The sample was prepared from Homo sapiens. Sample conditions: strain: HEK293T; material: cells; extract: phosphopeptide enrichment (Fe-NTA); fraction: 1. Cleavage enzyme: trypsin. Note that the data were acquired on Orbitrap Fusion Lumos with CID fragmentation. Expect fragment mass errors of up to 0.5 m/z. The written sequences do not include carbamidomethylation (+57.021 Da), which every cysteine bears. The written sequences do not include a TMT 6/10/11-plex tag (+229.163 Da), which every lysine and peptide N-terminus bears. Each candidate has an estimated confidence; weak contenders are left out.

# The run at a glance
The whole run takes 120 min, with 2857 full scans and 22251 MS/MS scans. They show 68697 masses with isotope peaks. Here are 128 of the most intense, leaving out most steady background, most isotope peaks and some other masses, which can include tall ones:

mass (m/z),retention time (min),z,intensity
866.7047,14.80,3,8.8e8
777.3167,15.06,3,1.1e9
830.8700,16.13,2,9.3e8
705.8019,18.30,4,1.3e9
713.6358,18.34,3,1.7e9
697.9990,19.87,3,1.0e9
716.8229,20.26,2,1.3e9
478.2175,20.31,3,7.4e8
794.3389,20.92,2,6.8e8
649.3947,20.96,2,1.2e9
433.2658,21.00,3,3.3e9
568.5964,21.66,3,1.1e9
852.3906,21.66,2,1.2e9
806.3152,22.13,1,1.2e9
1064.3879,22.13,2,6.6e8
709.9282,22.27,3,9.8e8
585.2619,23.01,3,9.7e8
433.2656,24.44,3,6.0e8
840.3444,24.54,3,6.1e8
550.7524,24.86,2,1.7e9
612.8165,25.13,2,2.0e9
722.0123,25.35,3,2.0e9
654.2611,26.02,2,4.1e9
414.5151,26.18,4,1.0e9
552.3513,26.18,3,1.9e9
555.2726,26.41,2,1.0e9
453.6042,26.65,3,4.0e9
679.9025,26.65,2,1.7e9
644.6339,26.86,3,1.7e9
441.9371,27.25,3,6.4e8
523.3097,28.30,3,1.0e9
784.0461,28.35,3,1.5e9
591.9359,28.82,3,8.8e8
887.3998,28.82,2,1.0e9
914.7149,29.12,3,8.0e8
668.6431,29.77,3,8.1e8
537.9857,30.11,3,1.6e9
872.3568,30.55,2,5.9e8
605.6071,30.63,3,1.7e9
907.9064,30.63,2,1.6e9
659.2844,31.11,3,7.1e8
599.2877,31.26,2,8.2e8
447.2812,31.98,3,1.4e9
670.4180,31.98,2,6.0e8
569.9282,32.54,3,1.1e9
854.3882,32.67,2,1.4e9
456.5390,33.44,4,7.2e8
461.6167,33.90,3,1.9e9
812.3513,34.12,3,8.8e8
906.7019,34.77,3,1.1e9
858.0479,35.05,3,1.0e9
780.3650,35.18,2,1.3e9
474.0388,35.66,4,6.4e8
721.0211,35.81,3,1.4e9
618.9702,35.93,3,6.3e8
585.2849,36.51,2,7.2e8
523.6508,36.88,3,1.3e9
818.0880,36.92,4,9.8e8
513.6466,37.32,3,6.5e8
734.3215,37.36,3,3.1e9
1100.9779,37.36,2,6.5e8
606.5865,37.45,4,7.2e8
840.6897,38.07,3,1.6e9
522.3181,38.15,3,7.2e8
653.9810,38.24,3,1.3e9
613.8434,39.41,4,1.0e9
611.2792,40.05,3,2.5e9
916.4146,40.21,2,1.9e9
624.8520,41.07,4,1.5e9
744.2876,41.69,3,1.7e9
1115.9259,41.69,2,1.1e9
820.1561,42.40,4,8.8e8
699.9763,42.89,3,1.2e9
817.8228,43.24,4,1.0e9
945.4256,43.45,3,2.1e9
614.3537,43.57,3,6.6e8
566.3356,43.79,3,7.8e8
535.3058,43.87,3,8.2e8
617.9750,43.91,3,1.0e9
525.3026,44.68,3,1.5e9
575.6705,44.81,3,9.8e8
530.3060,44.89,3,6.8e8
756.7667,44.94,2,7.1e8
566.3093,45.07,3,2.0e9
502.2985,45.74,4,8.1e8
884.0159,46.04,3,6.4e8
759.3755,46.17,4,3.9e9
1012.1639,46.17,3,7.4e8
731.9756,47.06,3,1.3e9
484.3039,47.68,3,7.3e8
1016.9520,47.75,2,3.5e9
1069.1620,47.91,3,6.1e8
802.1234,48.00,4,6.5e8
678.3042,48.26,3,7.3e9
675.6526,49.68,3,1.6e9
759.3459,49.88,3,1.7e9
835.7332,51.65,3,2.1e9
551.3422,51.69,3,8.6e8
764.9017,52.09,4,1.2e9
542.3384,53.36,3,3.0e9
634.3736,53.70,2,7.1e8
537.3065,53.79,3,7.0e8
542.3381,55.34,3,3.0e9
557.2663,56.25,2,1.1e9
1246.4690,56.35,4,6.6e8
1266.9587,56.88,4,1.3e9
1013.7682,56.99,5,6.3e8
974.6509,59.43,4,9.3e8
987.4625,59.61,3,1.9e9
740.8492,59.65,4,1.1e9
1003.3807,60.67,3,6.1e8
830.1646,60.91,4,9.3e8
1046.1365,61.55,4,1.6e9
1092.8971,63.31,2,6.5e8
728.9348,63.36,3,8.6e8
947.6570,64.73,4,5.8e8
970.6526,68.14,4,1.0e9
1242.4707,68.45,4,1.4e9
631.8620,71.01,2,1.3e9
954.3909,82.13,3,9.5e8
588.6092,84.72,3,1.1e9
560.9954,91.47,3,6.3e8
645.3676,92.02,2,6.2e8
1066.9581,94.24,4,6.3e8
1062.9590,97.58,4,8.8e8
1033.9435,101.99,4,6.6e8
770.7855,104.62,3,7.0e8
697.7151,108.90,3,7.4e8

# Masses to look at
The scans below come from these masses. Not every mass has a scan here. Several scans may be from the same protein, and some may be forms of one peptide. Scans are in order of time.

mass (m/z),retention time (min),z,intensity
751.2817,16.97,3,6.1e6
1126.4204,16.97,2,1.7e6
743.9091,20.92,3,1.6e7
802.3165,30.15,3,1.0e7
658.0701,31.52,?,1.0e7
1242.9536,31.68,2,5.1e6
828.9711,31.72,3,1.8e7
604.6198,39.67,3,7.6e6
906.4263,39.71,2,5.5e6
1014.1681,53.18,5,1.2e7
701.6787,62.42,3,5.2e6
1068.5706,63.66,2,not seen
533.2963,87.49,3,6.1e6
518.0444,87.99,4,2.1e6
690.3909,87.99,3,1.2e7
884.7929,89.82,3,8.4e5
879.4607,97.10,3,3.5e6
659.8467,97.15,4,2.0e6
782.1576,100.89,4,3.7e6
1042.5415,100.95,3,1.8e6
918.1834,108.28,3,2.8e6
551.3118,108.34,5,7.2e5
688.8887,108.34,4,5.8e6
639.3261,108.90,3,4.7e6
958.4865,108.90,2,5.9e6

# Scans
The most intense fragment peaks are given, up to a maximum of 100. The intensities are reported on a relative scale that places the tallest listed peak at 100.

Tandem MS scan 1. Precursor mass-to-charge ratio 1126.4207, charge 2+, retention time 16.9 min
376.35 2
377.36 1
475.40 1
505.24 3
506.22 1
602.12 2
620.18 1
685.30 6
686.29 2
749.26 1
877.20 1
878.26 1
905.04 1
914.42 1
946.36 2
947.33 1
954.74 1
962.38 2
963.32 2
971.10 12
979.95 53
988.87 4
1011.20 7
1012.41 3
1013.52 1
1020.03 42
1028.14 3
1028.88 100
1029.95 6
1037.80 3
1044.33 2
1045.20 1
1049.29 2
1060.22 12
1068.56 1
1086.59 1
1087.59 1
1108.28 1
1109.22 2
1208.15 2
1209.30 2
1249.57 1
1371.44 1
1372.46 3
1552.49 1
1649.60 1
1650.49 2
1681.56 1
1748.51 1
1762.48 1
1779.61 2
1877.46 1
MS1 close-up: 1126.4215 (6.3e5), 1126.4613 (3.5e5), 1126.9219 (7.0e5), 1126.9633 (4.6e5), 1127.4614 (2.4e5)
Interpreted peaks:
376.35 y_1
505.24 y_2
506.22 y_2 iso1
685.30 b_4-98
946.36 y_6-98
947.33 y_6-98 iso1
1371.44 y_9-98
1552.49 y_10-98
1649.60 b_11-98
1650.49 y_10
1681.56 y_11-98
1779.61 y_11
Likeliest peptide: NEET(ph)S(ph)EES(ph)QEDEK
Confidence: high

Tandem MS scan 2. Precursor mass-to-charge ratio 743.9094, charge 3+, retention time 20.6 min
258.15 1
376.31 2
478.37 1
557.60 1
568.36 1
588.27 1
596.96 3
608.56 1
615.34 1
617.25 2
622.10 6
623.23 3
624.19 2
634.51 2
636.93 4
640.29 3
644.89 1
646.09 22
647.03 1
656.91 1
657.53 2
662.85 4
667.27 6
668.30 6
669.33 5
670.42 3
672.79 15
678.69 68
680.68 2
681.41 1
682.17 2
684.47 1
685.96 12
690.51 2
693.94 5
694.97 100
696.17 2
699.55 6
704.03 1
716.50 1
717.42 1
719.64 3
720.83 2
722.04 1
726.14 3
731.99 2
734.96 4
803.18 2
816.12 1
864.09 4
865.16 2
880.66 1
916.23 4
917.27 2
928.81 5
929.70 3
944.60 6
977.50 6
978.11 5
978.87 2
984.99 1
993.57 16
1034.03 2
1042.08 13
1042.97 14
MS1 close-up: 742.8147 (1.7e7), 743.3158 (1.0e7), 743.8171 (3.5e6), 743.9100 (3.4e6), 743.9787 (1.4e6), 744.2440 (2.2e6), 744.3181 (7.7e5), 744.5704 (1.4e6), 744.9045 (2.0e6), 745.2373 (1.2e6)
Interpreted peaks: -
Likeliest peptide: unidentified

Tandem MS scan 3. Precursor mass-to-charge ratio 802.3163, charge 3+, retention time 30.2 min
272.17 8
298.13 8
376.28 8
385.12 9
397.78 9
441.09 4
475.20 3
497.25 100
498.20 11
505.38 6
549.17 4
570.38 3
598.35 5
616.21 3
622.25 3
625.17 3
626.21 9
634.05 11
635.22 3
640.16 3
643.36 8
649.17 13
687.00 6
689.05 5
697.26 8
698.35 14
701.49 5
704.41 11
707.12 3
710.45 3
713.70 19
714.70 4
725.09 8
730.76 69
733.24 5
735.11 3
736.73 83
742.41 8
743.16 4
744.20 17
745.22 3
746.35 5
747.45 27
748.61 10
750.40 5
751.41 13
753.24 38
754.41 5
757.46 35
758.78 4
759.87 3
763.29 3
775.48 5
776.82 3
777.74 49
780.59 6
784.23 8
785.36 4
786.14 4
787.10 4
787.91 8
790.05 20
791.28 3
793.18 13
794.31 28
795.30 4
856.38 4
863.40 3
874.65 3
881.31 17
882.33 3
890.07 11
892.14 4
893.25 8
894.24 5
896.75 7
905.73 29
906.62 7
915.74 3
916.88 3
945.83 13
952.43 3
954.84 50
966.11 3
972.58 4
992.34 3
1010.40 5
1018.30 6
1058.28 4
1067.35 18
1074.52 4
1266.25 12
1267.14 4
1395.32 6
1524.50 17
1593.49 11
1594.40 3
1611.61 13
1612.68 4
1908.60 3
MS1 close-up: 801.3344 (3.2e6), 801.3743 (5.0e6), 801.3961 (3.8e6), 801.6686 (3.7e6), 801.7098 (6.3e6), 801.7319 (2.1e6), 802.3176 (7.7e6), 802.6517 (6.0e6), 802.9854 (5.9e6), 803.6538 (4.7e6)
Interpreted peaks:
272.17 y_2
397.78 y_8^2+
497.25 y_5
498.20 y_5 iso1
570.38 y_11^2+
626.21 y_6
634.05 b_10^2+ or y_13^2+
643.36 b_5-98
649.17 b_11-98^2+
697.26 y_7
698.35 b_11^2+
713.70 b_12-98^2+
757.46 b_13-98^2+
775.48 y_15^2+
794.31 y_8
795.30 y_8 iso1
856.38 b_6
863.40 y_9-18
881.31 y_9
882.33 y_9 iso1
890.07 b_15^2+
905.73 b_16-98^2+
945.83 b_16-18^2+
954.84 b_16^2+
1010.40 y_10
1018.30 b_19-98^2+
1067.35 b_19^2+ or b_20-98^2+
1266.25 b_10
1267.14 b_10 iso1
1395.32 b_11
1524.50 b_12
1593.49 b_13-18
1594.40 b_13-18 iso1
1611.61 b_13
1612.68 b_13 iso1
1908.60 b_16
Likeliest peptide: AADS(ph)SDS(ph)DGAEESPAEPGAPR
Confidence: low
Not ruled out: AADSS(ph)DS(ph)DGAEESPAEPGAPR [very low]
The doubt is over which residue is modified.

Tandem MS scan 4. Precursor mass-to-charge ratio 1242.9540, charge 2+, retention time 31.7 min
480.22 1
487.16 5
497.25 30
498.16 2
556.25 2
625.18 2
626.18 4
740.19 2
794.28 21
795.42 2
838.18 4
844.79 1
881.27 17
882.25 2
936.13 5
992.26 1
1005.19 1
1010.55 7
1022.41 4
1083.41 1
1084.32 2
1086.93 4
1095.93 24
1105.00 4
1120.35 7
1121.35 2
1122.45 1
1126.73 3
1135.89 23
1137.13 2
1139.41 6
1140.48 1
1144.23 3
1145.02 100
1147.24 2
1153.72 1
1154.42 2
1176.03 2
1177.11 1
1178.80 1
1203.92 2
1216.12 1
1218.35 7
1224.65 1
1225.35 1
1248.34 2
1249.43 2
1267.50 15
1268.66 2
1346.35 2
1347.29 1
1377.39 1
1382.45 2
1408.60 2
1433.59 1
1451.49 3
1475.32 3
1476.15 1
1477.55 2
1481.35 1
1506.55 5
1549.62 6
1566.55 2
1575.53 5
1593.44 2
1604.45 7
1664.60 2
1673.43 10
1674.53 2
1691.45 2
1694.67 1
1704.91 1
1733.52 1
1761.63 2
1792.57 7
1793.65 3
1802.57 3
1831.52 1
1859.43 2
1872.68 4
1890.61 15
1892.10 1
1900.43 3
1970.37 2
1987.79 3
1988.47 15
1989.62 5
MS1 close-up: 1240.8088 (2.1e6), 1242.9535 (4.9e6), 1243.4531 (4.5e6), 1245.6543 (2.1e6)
Interpreted peaks:
487.16 b_3
497.25 y_5
498.16 y_5 iso1
556.25 b_4-98
794.28 y_8
795.42 y_8 iso1
838.18 b_6-98
881.27 y_9
882.25 y_9 iso1
936.13 b_6
1005.19 b_7-98
1010.55 y_10
1120.35 b_8-98
1139.41 y_11
1140.48 y_11 iso1
1218.35 b_8
1248.34 b_10-98
1249.43 y_13-18
1267.50 y_13
1268.66 y_13 iso1
1377.39 b_11-98
1382.45 y_14
1451.49 y_15-98
1475.32 b_11
1476.15 b_11 iso1
1506.55 b_12-98
1549.62 y_15
1566.55 y_16-98
1593.44 b_13-98
1604.45 b_12
1673.43 b_13-18
1674.53 b_13-18 iso1
1691.45 b_13
1733.52 y_17-98
1761.63 b_15-98
1859.43 b_15
1890.61 b_16-98
1900.43 y_18-98
1970.37 b_16-18
1987.79 b_17-98
1988.47 b_16
1989.62 b_16 iso1
Likeliest peptide: AADS(ph)S(ph)DS(ph)DGAEESPAEPGAPR
Confidence: very high

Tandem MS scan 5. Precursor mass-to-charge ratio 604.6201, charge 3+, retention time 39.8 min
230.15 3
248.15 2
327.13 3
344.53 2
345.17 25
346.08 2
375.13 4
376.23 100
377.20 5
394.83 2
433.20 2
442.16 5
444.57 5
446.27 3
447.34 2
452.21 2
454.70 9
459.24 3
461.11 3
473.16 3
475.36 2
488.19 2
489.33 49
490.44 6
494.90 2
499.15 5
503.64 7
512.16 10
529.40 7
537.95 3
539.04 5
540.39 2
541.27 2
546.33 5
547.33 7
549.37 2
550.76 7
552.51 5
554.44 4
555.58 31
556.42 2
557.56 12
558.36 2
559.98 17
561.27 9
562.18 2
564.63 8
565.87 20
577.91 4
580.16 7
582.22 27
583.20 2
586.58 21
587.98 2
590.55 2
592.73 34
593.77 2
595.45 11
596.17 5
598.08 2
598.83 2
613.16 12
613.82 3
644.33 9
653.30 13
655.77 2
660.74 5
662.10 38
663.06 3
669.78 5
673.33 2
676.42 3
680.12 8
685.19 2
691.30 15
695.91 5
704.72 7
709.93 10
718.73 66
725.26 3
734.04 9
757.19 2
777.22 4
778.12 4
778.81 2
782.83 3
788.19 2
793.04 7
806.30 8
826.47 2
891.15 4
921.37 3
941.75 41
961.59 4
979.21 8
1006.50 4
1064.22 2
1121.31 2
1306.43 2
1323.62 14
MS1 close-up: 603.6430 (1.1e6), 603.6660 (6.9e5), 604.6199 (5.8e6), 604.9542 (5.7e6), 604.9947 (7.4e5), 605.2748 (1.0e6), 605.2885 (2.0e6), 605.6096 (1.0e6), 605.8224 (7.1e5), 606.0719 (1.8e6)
Interpreted peaks:
345.17 b_1
376.23 y_1
377.20 y_1 iso1
442.16 b_2
446.27 b_6^2+
454.70 b_7-98^2+
489.33 y_2
490.44 y_2 iso1
499.15 b_3
503.64 b_7^2+
512.16 b_8-98^2+
555.58 b_9-98^2+
561.27 b_8^2+
582.22 b_4-98
583.20 b_4-98 iso1
613.16 b_10-98^2+
653.30 b_10-18^2+
662.10 b_10^2+
669.78 b_11-98^2+
680.12 b_4
691.30 y_4
709.93 b_11-18^2+
718.73 b_11^2+
777.22 b_5
806.30 y_5
921.37 y_6
1006.50 b_7
1306.43 b_10-17
Likeliest peptide: DPGT(ph)PNDDSDIK
Confidence: very high

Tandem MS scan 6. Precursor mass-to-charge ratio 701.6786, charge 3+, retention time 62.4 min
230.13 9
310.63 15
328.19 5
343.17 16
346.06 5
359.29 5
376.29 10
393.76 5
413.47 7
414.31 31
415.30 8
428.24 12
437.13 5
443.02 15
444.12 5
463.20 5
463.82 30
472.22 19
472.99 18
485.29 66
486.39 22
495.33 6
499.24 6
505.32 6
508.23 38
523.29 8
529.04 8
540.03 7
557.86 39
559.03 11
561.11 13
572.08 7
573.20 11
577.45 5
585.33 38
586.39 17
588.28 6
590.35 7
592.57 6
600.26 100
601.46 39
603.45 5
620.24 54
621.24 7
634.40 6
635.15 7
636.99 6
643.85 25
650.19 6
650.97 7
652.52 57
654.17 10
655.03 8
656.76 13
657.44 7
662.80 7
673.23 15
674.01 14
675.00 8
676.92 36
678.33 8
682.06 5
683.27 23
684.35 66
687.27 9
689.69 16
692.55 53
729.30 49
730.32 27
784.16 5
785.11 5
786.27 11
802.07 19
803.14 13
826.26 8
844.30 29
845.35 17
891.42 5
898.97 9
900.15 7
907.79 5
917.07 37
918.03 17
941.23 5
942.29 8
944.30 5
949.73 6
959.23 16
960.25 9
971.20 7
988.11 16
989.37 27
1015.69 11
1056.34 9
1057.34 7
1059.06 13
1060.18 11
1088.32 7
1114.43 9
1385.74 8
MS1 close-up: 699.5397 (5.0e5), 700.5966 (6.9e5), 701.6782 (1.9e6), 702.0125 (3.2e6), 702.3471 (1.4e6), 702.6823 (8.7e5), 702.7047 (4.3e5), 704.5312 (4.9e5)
Interpreted peaks:
310.63 y_5^2+
343.17 b_1
495.33 y_8^2+
505.32 y_4-18
508.23 b_8^2+
523.29 y_4
557.86 b_9^2+
620.24 y_5
621.24 y_5 iso1
786.27 b_5
891.42 y_8-98
898.97 b_15-18^2+
989.37 y_8
1015.69 b_8
1114.43 b_9
1385.74 b_12-98
Likeliest peptide: LSMPQSAAVSTT(ph)PPHNR
Confidence: moderate
Not ruled out: LSMPQSAAVST(ph)TPPHNR [very low]
The doubt is over which residue is modified.

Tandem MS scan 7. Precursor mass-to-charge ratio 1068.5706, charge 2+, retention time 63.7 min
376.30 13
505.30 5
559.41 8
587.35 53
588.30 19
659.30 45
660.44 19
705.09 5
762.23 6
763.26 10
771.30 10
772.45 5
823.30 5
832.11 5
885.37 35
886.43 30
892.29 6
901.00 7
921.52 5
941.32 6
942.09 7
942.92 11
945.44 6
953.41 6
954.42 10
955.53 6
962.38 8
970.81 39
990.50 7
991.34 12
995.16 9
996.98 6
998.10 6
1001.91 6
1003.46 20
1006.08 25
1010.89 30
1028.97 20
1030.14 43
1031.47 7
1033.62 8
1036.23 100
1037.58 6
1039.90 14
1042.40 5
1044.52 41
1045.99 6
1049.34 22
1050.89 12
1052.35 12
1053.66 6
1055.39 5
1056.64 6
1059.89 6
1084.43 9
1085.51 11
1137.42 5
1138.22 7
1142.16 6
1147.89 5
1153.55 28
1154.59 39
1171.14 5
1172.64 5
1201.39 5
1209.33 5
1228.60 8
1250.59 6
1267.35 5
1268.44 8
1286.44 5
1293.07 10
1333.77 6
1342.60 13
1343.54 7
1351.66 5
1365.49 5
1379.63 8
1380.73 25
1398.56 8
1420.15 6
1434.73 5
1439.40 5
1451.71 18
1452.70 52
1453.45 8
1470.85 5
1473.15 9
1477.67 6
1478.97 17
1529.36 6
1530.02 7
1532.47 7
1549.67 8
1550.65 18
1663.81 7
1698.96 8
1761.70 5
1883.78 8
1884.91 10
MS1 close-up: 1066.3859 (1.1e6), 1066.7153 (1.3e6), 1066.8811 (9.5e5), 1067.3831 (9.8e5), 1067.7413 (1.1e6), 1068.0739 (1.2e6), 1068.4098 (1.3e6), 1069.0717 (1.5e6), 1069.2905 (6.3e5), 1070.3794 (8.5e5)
Interpreted peaks: -
Likeliest peptide: no reliable match

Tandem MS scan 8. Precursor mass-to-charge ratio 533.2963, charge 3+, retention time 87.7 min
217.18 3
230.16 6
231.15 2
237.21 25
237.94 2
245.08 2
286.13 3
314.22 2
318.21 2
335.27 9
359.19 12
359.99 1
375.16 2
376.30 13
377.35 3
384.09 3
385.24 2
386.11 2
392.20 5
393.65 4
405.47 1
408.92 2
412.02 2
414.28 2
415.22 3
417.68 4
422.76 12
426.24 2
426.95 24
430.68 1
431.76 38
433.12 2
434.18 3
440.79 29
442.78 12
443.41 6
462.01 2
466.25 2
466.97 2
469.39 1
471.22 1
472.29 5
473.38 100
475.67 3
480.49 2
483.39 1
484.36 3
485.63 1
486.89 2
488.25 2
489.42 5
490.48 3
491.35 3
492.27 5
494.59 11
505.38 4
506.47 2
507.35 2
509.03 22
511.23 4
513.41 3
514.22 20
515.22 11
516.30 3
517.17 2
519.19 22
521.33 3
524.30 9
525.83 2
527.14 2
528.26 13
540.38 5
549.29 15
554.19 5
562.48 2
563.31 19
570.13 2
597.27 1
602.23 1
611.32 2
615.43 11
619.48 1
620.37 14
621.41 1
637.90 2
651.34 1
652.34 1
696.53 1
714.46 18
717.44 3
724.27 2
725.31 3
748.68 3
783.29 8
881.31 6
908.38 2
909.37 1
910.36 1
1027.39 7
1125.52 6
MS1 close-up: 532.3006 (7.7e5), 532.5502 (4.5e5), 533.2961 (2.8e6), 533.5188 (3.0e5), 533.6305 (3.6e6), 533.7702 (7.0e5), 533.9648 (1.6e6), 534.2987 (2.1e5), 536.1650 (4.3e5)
Interpreted peaks:
237.21 y_2^2+
359.19 y_1-17 or y_4^2+
376.30 y_1
377.35 y_1 iso1
392.20 b_6-98^2+
415.22 b_2
440.79 b_7-98^2+
442.78 y_5^2+
473.38 y_2
492.27 y_6^2+
514.22 b_8-98^2+
528.26 b_3
563.31 b_8^2+ or b_9-98^2+
615.43 b_4
620.37 y_3
621.41 y_3 iso1
714.46 b_5
717.44 y_4
1125.52 b_8
Likeliest peptide: QGLSVS(ph)PFPK
Confidence: very high

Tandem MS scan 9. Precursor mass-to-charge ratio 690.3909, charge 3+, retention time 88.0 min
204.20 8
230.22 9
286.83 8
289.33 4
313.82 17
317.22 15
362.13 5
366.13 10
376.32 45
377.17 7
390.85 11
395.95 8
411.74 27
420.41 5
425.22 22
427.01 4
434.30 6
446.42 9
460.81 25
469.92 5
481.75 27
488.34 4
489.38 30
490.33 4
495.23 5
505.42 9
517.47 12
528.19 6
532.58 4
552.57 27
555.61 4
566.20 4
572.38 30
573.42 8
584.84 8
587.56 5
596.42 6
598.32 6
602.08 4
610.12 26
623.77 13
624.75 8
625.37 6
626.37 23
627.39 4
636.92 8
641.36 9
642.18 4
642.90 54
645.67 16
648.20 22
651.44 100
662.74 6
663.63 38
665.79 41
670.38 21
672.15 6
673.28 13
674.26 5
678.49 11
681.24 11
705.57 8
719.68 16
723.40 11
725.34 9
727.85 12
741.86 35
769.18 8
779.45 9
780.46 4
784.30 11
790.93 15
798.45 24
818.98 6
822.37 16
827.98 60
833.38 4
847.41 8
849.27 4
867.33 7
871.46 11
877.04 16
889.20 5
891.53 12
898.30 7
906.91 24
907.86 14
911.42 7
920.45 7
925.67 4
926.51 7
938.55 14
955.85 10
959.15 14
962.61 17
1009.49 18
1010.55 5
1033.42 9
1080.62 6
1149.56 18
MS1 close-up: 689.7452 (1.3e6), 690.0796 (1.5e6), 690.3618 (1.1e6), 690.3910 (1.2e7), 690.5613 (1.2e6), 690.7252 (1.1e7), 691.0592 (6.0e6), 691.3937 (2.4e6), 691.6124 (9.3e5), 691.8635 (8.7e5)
Interpreted peaks:
313.82 y_3^2+
317.22 b_1
376.32 y_1
377.17 y_1 iso1
411.74 y_5^2+
446.42 y_6-98^2+
460.81 b_8-18^2+
469.92 b_8^2+
489.38 y_2
490.33 y_2 iso1
505.42 b_9^2+
517.47 y_8-98^2+
566.20 y_8^2+
596.42 y_10-98^2+
602.08 y_9^2+
623.77 b_12-98^2+
626.37 y_3
627.39 y_3 iso1
645.67 y_10^2+
673.28 b_13-98^2+ or b_12^2+
723.40 b_5
725.34 y_4
741.86 b_14-98^2+
790.93 b_14^2+
798.45 b_15-98^2+
822.37 y_5
827.98 y_15-98^2+ or y_14^2+
847.41 b_15^2+
867.33 b_7
877.04 y_15^2+
891.53 y_6-98
938.55 b_8
962.61 y_7-98
1009.49 b_9
1010.55 b_9 iso1
1080.62 b_10
1149.56 b_11-98
Likeliest peptide: SPPVLGSAAAS(ph)PVHLK
Confidence: very high

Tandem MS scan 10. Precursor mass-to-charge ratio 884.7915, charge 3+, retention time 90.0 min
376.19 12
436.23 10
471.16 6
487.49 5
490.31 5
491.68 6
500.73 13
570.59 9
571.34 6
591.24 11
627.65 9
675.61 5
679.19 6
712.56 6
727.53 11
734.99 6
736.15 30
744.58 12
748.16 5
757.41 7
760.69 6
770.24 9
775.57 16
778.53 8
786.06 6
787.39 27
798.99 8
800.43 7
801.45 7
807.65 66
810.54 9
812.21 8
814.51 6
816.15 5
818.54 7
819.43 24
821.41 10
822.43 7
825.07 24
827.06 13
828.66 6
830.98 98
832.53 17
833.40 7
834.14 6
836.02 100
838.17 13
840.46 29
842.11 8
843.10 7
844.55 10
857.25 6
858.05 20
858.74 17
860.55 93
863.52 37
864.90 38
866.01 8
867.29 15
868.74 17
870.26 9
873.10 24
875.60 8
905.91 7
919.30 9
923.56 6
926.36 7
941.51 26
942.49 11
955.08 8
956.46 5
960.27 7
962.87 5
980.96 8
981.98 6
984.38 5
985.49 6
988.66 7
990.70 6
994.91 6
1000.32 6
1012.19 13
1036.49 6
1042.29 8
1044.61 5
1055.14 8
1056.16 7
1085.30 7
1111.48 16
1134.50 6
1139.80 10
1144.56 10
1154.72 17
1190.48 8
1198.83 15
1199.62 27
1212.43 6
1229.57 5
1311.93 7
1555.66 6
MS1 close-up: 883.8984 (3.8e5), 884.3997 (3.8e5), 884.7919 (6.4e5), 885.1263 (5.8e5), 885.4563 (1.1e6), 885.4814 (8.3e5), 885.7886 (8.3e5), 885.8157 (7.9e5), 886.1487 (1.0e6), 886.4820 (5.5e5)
Interpreted peaks:
376.19 y_1
487.49 b_2
490.31 y_2
591.24 y_3
627.65 b_8^2+
744.58 b_10^2+
787.39 y_5
807.65 b_12-98^2+
821.41 y_13^2+
844.55 y_6
923.56 y_7-18
941.51 y_7
942.49 y_7 iso1
Likeliest peptide: TRPWLQELSM(ox)GS(ph)PGPVTNK
Confidence: high

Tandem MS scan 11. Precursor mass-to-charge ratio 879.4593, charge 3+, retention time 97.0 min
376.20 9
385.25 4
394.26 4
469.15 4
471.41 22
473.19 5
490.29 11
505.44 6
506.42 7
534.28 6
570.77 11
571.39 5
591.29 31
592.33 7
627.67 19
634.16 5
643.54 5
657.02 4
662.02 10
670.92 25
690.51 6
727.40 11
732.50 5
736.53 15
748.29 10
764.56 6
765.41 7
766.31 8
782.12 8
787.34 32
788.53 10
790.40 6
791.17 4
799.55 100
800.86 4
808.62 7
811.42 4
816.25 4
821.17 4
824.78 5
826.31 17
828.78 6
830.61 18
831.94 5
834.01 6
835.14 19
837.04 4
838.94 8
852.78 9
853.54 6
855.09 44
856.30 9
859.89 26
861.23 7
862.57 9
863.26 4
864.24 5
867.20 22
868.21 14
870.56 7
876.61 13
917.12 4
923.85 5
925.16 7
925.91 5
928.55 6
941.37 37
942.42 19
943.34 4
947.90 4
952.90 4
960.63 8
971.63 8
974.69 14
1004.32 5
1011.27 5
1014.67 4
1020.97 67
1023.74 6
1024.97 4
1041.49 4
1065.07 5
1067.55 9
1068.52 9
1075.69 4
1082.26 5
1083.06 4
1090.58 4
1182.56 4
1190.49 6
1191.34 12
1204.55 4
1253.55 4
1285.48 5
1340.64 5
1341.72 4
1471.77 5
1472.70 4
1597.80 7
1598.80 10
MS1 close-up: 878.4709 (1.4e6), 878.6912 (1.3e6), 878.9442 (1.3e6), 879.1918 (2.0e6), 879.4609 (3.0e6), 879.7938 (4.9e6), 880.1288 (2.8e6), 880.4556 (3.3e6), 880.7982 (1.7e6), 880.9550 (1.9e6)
Relative to scan 10, the neutral mass is about 16.00 Da lighter. Recurring here: that scan's b_8^2+, y_1, y_2, y_3, y_5 and y_7. Shifted by that mass, divided by the ion's charge: scan 10's b_10^2+ to 736.53.
Interpreted peaks:
376.20 y_1
471.41 y_7^2+
490.29 y_2
534.28 y_9-98^2+
570.77 b_7^2+
591.29 y_3
592.33 y_3 iso1
627.67 b_8^2+
662.02 b_9-18^2+
670.92 b_9^2+
727.40 b_10-18^2+
736.53 b_10^2+
787.34 y_5
788.53 y_5 iso1
799.55 b_12-98^2+
826.31 y_6-18
876.61 b_14-98^2+
941.37 y_7
942.42 y_7 iso1
974.69 b_16-98^2+
1067.55 y_9-98
1075.69 y_17^2+
1082.26 b_18-98^2+
1253.55 b_8
1340.64 b_9
1341.72 b_9 iso1
1471.77 b_10
1472.70 b_10 iso1
1597.80 b_12-98
Likeliest peptide: TRPWLQELSMGS(ph)PGPVTNK
Confidence: very high

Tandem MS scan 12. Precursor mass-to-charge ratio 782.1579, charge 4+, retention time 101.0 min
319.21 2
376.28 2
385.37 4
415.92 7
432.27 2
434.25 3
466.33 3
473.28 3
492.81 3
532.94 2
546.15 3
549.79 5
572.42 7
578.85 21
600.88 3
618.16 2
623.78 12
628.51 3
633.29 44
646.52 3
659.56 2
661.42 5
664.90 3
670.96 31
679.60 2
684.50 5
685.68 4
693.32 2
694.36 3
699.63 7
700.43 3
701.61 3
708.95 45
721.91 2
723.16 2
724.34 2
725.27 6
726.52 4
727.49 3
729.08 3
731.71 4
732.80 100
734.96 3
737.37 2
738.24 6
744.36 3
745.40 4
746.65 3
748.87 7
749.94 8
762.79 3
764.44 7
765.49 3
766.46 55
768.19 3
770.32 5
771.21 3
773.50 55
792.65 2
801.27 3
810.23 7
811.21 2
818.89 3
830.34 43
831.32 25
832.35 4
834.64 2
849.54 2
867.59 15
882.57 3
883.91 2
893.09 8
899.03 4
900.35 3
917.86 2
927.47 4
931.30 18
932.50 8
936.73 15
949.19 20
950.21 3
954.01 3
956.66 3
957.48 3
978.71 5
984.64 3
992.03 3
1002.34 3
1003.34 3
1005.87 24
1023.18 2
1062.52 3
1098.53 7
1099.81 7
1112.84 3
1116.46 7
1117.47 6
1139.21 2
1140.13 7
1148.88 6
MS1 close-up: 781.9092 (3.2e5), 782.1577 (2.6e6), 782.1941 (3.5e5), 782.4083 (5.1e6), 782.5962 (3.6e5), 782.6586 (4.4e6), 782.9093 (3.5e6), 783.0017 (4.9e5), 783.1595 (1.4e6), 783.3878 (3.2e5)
Interpreted peaks:
633.29 b_12^3+
670.96 b_13^3+
708.95 b_8^2+ or b_14^3+
766.46 b_16^3+
830.34 y_8
831.32 y_8 iso1
867.59 b_11^2+ or b_3
931.30 y_9
932.50 y_9 iso1
936.73 b_21^3+
949.19 b_12^2+
1005.87 b_13^2+
1116.46 y_11
1117.47 y_11 iso1
Likeliest peptide: KLS(ph)PVHSEMADYINATPSTLLGSR
Confidence: high
Not ruled out: KLSPVHS(ph)EMADYINATPSTLLGSR [very low]
The doubt is over which residue is modified.

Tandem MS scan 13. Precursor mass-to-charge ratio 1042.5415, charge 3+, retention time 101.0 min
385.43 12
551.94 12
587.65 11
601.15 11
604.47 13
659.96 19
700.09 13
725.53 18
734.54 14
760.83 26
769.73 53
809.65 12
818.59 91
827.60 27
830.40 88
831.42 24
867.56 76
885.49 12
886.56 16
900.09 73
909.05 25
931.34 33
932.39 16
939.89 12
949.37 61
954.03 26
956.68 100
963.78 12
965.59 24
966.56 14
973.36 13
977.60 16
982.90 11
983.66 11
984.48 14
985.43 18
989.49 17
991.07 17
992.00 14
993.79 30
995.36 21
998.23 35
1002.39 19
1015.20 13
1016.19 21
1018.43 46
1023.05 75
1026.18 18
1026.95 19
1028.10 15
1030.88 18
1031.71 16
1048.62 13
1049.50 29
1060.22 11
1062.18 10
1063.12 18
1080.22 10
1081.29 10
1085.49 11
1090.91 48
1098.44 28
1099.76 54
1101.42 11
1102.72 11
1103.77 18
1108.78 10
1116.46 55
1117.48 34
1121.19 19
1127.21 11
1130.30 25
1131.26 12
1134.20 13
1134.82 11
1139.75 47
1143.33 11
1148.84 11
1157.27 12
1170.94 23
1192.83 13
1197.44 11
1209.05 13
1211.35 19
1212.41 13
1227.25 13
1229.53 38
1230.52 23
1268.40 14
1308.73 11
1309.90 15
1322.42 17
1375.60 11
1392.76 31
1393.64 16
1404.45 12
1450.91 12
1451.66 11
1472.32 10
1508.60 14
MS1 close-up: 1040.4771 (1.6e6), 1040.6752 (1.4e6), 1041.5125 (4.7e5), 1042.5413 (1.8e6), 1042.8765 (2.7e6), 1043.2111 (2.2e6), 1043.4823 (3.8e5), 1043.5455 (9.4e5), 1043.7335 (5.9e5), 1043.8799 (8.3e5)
The same neutral mass as scan 12, in a different charge state and at about the same time. Recurring here: that scan's b_12^2+, y_8, y_9 and y_11.
Interpreted peaks:
385.43 b_3-98^2+
551.94 b_6-98^2+
659.96 b_8-98^2+
725.53 b_9-98^2+
760.83 b_10-98^2+
818.59 b_11-98^2+
830.40 y_8
831.42 y_8 iso1
867.56 b_3 or b_11^2+
900.09 b_12-98^2+
931.34 y_9
932.39 y_9 iso1
949.37 b_12^2+
956.68 b_13-98^2+
965.59 b_5-98
966.56 b_5-98 iso1
984.48 y_10-18 or b_23^3+
985.43 y_10-17
1002.39 y_10
1098.44 b_15^2+ or y_11-18
1099.76 b_16-98^2+
1102.72 b_6-98
1116.46 y_11
1117.48 y_11 iso1
1130.30 y_21^2+
1139.75 b_16-18^2+
1229.53 y_12
1230.52 y_12 iso1
1392.76 y_13
1393.64 y_13 iso1
1404.45 b_21^2+
Likeliest peptide: KLS(ph)PVHSEMADYINATPSTLLGSR
Confidence: moderate
Not ruled out: KLSPVHS(ph)EMADYINATPSTLLGSR [very low]
The doubt is over which residue is modified.

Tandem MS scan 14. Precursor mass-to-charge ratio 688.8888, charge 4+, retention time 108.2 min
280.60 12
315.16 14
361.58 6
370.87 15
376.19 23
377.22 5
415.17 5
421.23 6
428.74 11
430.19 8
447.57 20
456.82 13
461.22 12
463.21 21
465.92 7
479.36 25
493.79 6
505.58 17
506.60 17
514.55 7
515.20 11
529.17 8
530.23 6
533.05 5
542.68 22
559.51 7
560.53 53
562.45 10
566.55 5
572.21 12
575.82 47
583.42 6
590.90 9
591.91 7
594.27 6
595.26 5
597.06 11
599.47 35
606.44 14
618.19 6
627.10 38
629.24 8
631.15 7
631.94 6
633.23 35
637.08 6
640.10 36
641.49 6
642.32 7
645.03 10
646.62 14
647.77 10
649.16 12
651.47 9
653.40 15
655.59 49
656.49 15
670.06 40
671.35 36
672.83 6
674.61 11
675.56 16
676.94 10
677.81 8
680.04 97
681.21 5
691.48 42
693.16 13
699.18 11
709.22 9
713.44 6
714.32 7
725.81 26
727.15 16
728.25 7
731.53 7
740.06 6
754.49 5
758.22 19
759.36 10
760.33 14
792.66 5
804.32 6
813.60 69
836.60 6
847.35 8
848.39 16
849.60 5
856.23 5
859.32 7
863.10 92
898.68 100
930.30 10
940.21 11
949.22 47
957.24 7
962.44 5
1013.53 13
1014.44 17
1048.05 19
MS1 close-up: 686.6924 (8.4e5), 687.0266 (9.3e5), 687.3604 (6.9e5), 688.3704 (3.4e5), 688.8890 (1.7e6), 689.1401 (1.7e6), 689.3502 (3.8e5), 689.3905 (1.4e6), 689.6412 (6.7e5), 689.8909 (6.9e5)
Interpreted peaks:
376.19 y_1
377.22 y_1 iso1
428.74 y_5^2+
456.82 b_4^2+
463.21 y_2
465.92 y_7-98^2+
479.36 y_6^2+
560.53 y_3
606.44 b_7^2+
672.83 y_11-98^2+
691.48 b_9^2+
727.15 y_4
728.25 y_4 iso1
740.06 b_10^2+
758.22 y_5-98
759.36 y_5-98 iso1
813.60 b_11^2+
856.23 y_5
859.32 y_6-98
863.10 b_12^2+
898.68 b_13^2+
930.30 y_7-98
949.22 b_14^2+
1013.53 b_15^2+
1048.05 b_16-98^2+
Likeliest peptide: MKPPVLSVAPFVATES(ph)PSK
Confidence: very high

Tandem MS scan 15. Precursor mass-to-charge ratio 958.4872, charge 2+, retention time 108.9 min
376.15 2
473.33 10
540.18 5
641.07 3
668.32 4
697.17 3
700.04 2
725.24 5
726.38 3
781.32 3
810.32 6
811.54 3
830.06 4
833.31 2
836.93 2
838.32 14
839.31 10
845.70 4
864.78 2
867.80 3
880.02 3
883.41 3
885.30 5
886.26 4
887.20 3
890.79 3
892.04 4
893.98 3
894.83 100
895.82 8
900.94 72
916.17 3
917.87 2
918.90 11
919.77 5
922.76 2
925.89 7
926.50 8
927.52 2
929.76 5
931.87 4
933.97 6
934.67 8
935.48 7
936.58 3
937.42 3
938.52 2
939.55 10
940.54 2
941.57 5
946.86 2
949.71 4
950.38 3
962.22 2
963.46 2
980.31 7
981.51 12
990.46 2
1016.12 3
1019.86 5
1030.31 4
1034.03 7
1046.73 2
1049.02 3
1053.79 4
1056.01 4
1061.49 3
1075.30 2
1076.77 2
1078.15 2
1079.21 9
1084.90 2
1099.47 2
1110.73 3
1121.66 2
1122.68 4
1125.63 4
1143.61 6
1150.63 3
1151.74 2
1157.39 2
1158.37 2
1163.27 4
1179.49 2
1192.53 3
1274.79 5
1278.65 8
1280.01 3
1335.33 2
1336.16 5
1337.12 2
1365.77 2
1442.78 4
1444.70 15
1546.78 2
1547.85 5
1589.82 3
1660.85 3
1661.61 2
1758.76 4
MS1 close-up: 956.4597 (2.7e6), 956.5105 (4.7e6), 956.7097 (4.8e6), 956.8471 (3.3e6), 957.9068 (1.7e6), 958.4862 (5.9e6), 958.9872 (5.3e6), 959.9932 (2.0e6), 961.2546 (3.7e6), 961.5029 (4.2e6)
Interpreted peaks:
540.18 b_2
668.32 b_3
725.24 b_4
726.38 b_4 iso1
838.32 b_5
839.31 b_5 iso1
883.41 y_8-98
981.51 y_8
1061.49 y_9-17
1121.66 b_7
1278.65 y_12-98
1444.70 b_10
1546.78 b_12-98
Likeliest peptide: FYQGLPWGVS(ph)SLPR
Confidence: moderate
Not ruled out: FYQGLPWGVSS(ph)LPR [very low]
The doubt is over which residue is modified.

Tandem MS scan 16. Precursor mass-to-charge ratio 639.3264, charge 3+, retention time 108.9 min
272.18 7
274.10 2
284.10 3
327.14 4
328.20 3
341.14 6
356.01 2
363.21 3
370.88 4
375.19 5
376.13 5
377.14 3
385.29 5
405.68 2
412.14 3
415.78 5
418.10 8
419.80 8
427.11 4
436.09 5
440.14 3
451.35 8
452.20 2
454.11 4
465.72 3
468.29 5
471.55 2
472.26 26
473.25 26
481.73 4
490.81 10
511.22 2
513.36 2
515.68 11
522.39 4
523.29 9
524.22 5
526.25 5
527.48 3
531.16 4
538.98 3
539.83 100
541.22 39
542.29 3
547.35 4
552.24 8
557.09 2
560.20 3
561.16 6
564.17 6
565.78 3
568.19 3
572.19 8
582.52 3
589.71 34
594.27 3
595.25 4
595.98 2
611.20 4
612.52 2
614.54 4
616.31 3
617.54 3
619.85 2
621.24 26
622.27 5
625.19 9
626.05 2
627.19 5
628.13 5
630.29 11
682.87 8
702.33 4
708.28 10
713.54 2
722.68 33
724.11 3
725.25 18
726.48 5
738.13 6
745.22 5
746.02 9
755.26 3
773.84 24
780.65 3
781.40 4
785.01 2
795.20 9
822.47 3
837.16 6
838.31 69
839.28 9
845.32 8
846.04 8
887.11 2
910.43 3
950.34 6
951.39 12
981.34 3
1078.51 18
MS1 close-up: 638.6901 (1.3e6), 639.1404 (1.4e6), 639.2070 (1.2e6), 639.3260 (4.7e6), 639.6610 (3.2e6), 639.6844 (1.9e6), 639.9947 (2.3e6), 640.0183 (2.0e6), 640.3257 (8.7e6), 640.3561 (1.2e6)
Interpreted peaks:
454.11 y_4-98
539.83 y_9^2+
541.22 y_5-98
542.29 y_5-98 iso1
589.71 b_8^2+
621.24 y_5-18
622.27 y_5-18 iso1
625.19 y_11^2+
630.29 b_9-18^2+
682.87 b_10^2+
708.28 b_4-17
725.25 b_4
738.13 y_6
773.84 b_12-98^2+
795.20 y_7
838.31 b_5
839.28 b_5 iso1
981.34 y_8
1078.51 y_9
Likeliest peptide: FYQGLPWGVSS(ph)LPR
Confidence: moderate
Not ruled out: FYQGLPWGVS(ph)SLPR [very low]
The doubt is over which residue is modified.

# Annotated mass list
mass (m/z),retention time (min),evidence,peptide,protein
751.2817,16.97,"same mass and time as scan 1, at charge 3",NEET(ph)S(ph)EES(ph)QEDEK,GCFC2
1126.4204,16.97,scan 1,NEET(ph)S(ph)EES(ph)QEDEK,GCFC2
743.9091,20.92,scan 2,unlabelled,-
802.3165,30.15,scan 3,AADS(ph)SDS(ph)DGAEESPAEPGAPR (site uncertain),GCFC2
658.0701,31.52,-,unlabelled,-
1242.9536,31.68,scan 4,AADS(ph)S(ph)DS(ph)DGAEESPAEPGAPR,GCFC2
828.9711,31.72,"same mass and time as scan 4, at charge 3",AADS(ph)S(ph)DS(ph)DGAEESPAEPGAPR,GCFC2
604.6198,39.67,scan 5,DPGT(ph)PNDDSDIK,BCL9
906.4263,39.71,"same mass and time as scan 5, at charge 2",DPGT(ph)PNDDSDIK,BCL9
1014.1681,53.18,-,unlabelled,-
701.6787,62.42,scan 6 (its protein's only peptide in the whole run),LSMPQSAAVSTT(ph)PPHNR (site uncertain),RALGAPB (rests on one peptide)
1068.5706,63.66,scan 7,unlabelled,-
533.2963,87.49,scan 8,QGLSVS(ph)PFPK,ASH1L
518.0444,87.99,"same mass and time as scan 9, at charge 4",SPPVLGSAAAS(ph)PVHLK,BCL9
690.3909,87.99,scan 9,SPPVLGSAAAS(ph)PVHLK,BCL9
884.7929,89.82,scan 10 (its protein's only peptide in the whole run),TRPWLQELSM(ox)GS(ph)PGPVTNK,TEPSIN (rests on one peptide)
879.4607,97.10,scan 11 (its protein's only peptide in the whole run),TRPWLQELSMGS(ph)PGPVTNK,TEPSIN (rests on one peptide)
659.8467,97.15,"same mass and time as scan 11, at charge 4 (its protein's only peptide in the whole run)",TRPWLQELSMGS(ph)PGPVTNK,TEPSIN (rests on one peptide)
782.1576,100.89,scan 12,KLS(ph)PVHSEMADYINATPSTLLGSR (site uncertain),ASH1L
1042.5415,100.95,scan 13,KLS(ph)PVHSEMADYINATPSTLLGSR (site uncertain),ASH1L
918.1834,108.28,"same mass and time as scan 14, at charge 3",MKPPVLSVAPFVATES(ph)PSK,ASH1L
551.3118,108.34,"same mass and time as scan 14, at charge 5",MKPPVLSVAPFVATES(ph)PSK,ASH1L
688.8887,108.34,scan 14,MKPPVLSVAPFVATES(ph)PSK,ASH1L
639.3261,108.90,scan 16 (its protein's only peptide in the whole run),FYQGLPWGVSS(ph)LPR (site uncertain),AMER1 (rests on one peptide)
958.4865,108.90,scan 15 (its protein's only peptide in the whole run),FYQGLPWGVS(ph)SLPR (site uncertain),AMER1 (rests on one peptide)

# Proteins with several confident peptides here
- Scans 1, 3 and 4: 2 peptides of Intron Large complex component GCFC2 (GCFC2, P16383). These scans cover residues 13-33 and 210-222 of its 781 residues.
- Scans 5 and 9: 2 peptides of B-cell CLL/lymphoma 9 protein (BCL9, O00512). These scans cover residues 112-123 and 907-922 of its 1426 residues.
- Scans 8, 12, 13 and 14: 3 peptides of Histone-lysine N-methyltransferase ASH1L (ASH1L, Q9NR48). These scans cover residues 177-200, 879-888 and 903-921 of its 2969 residues.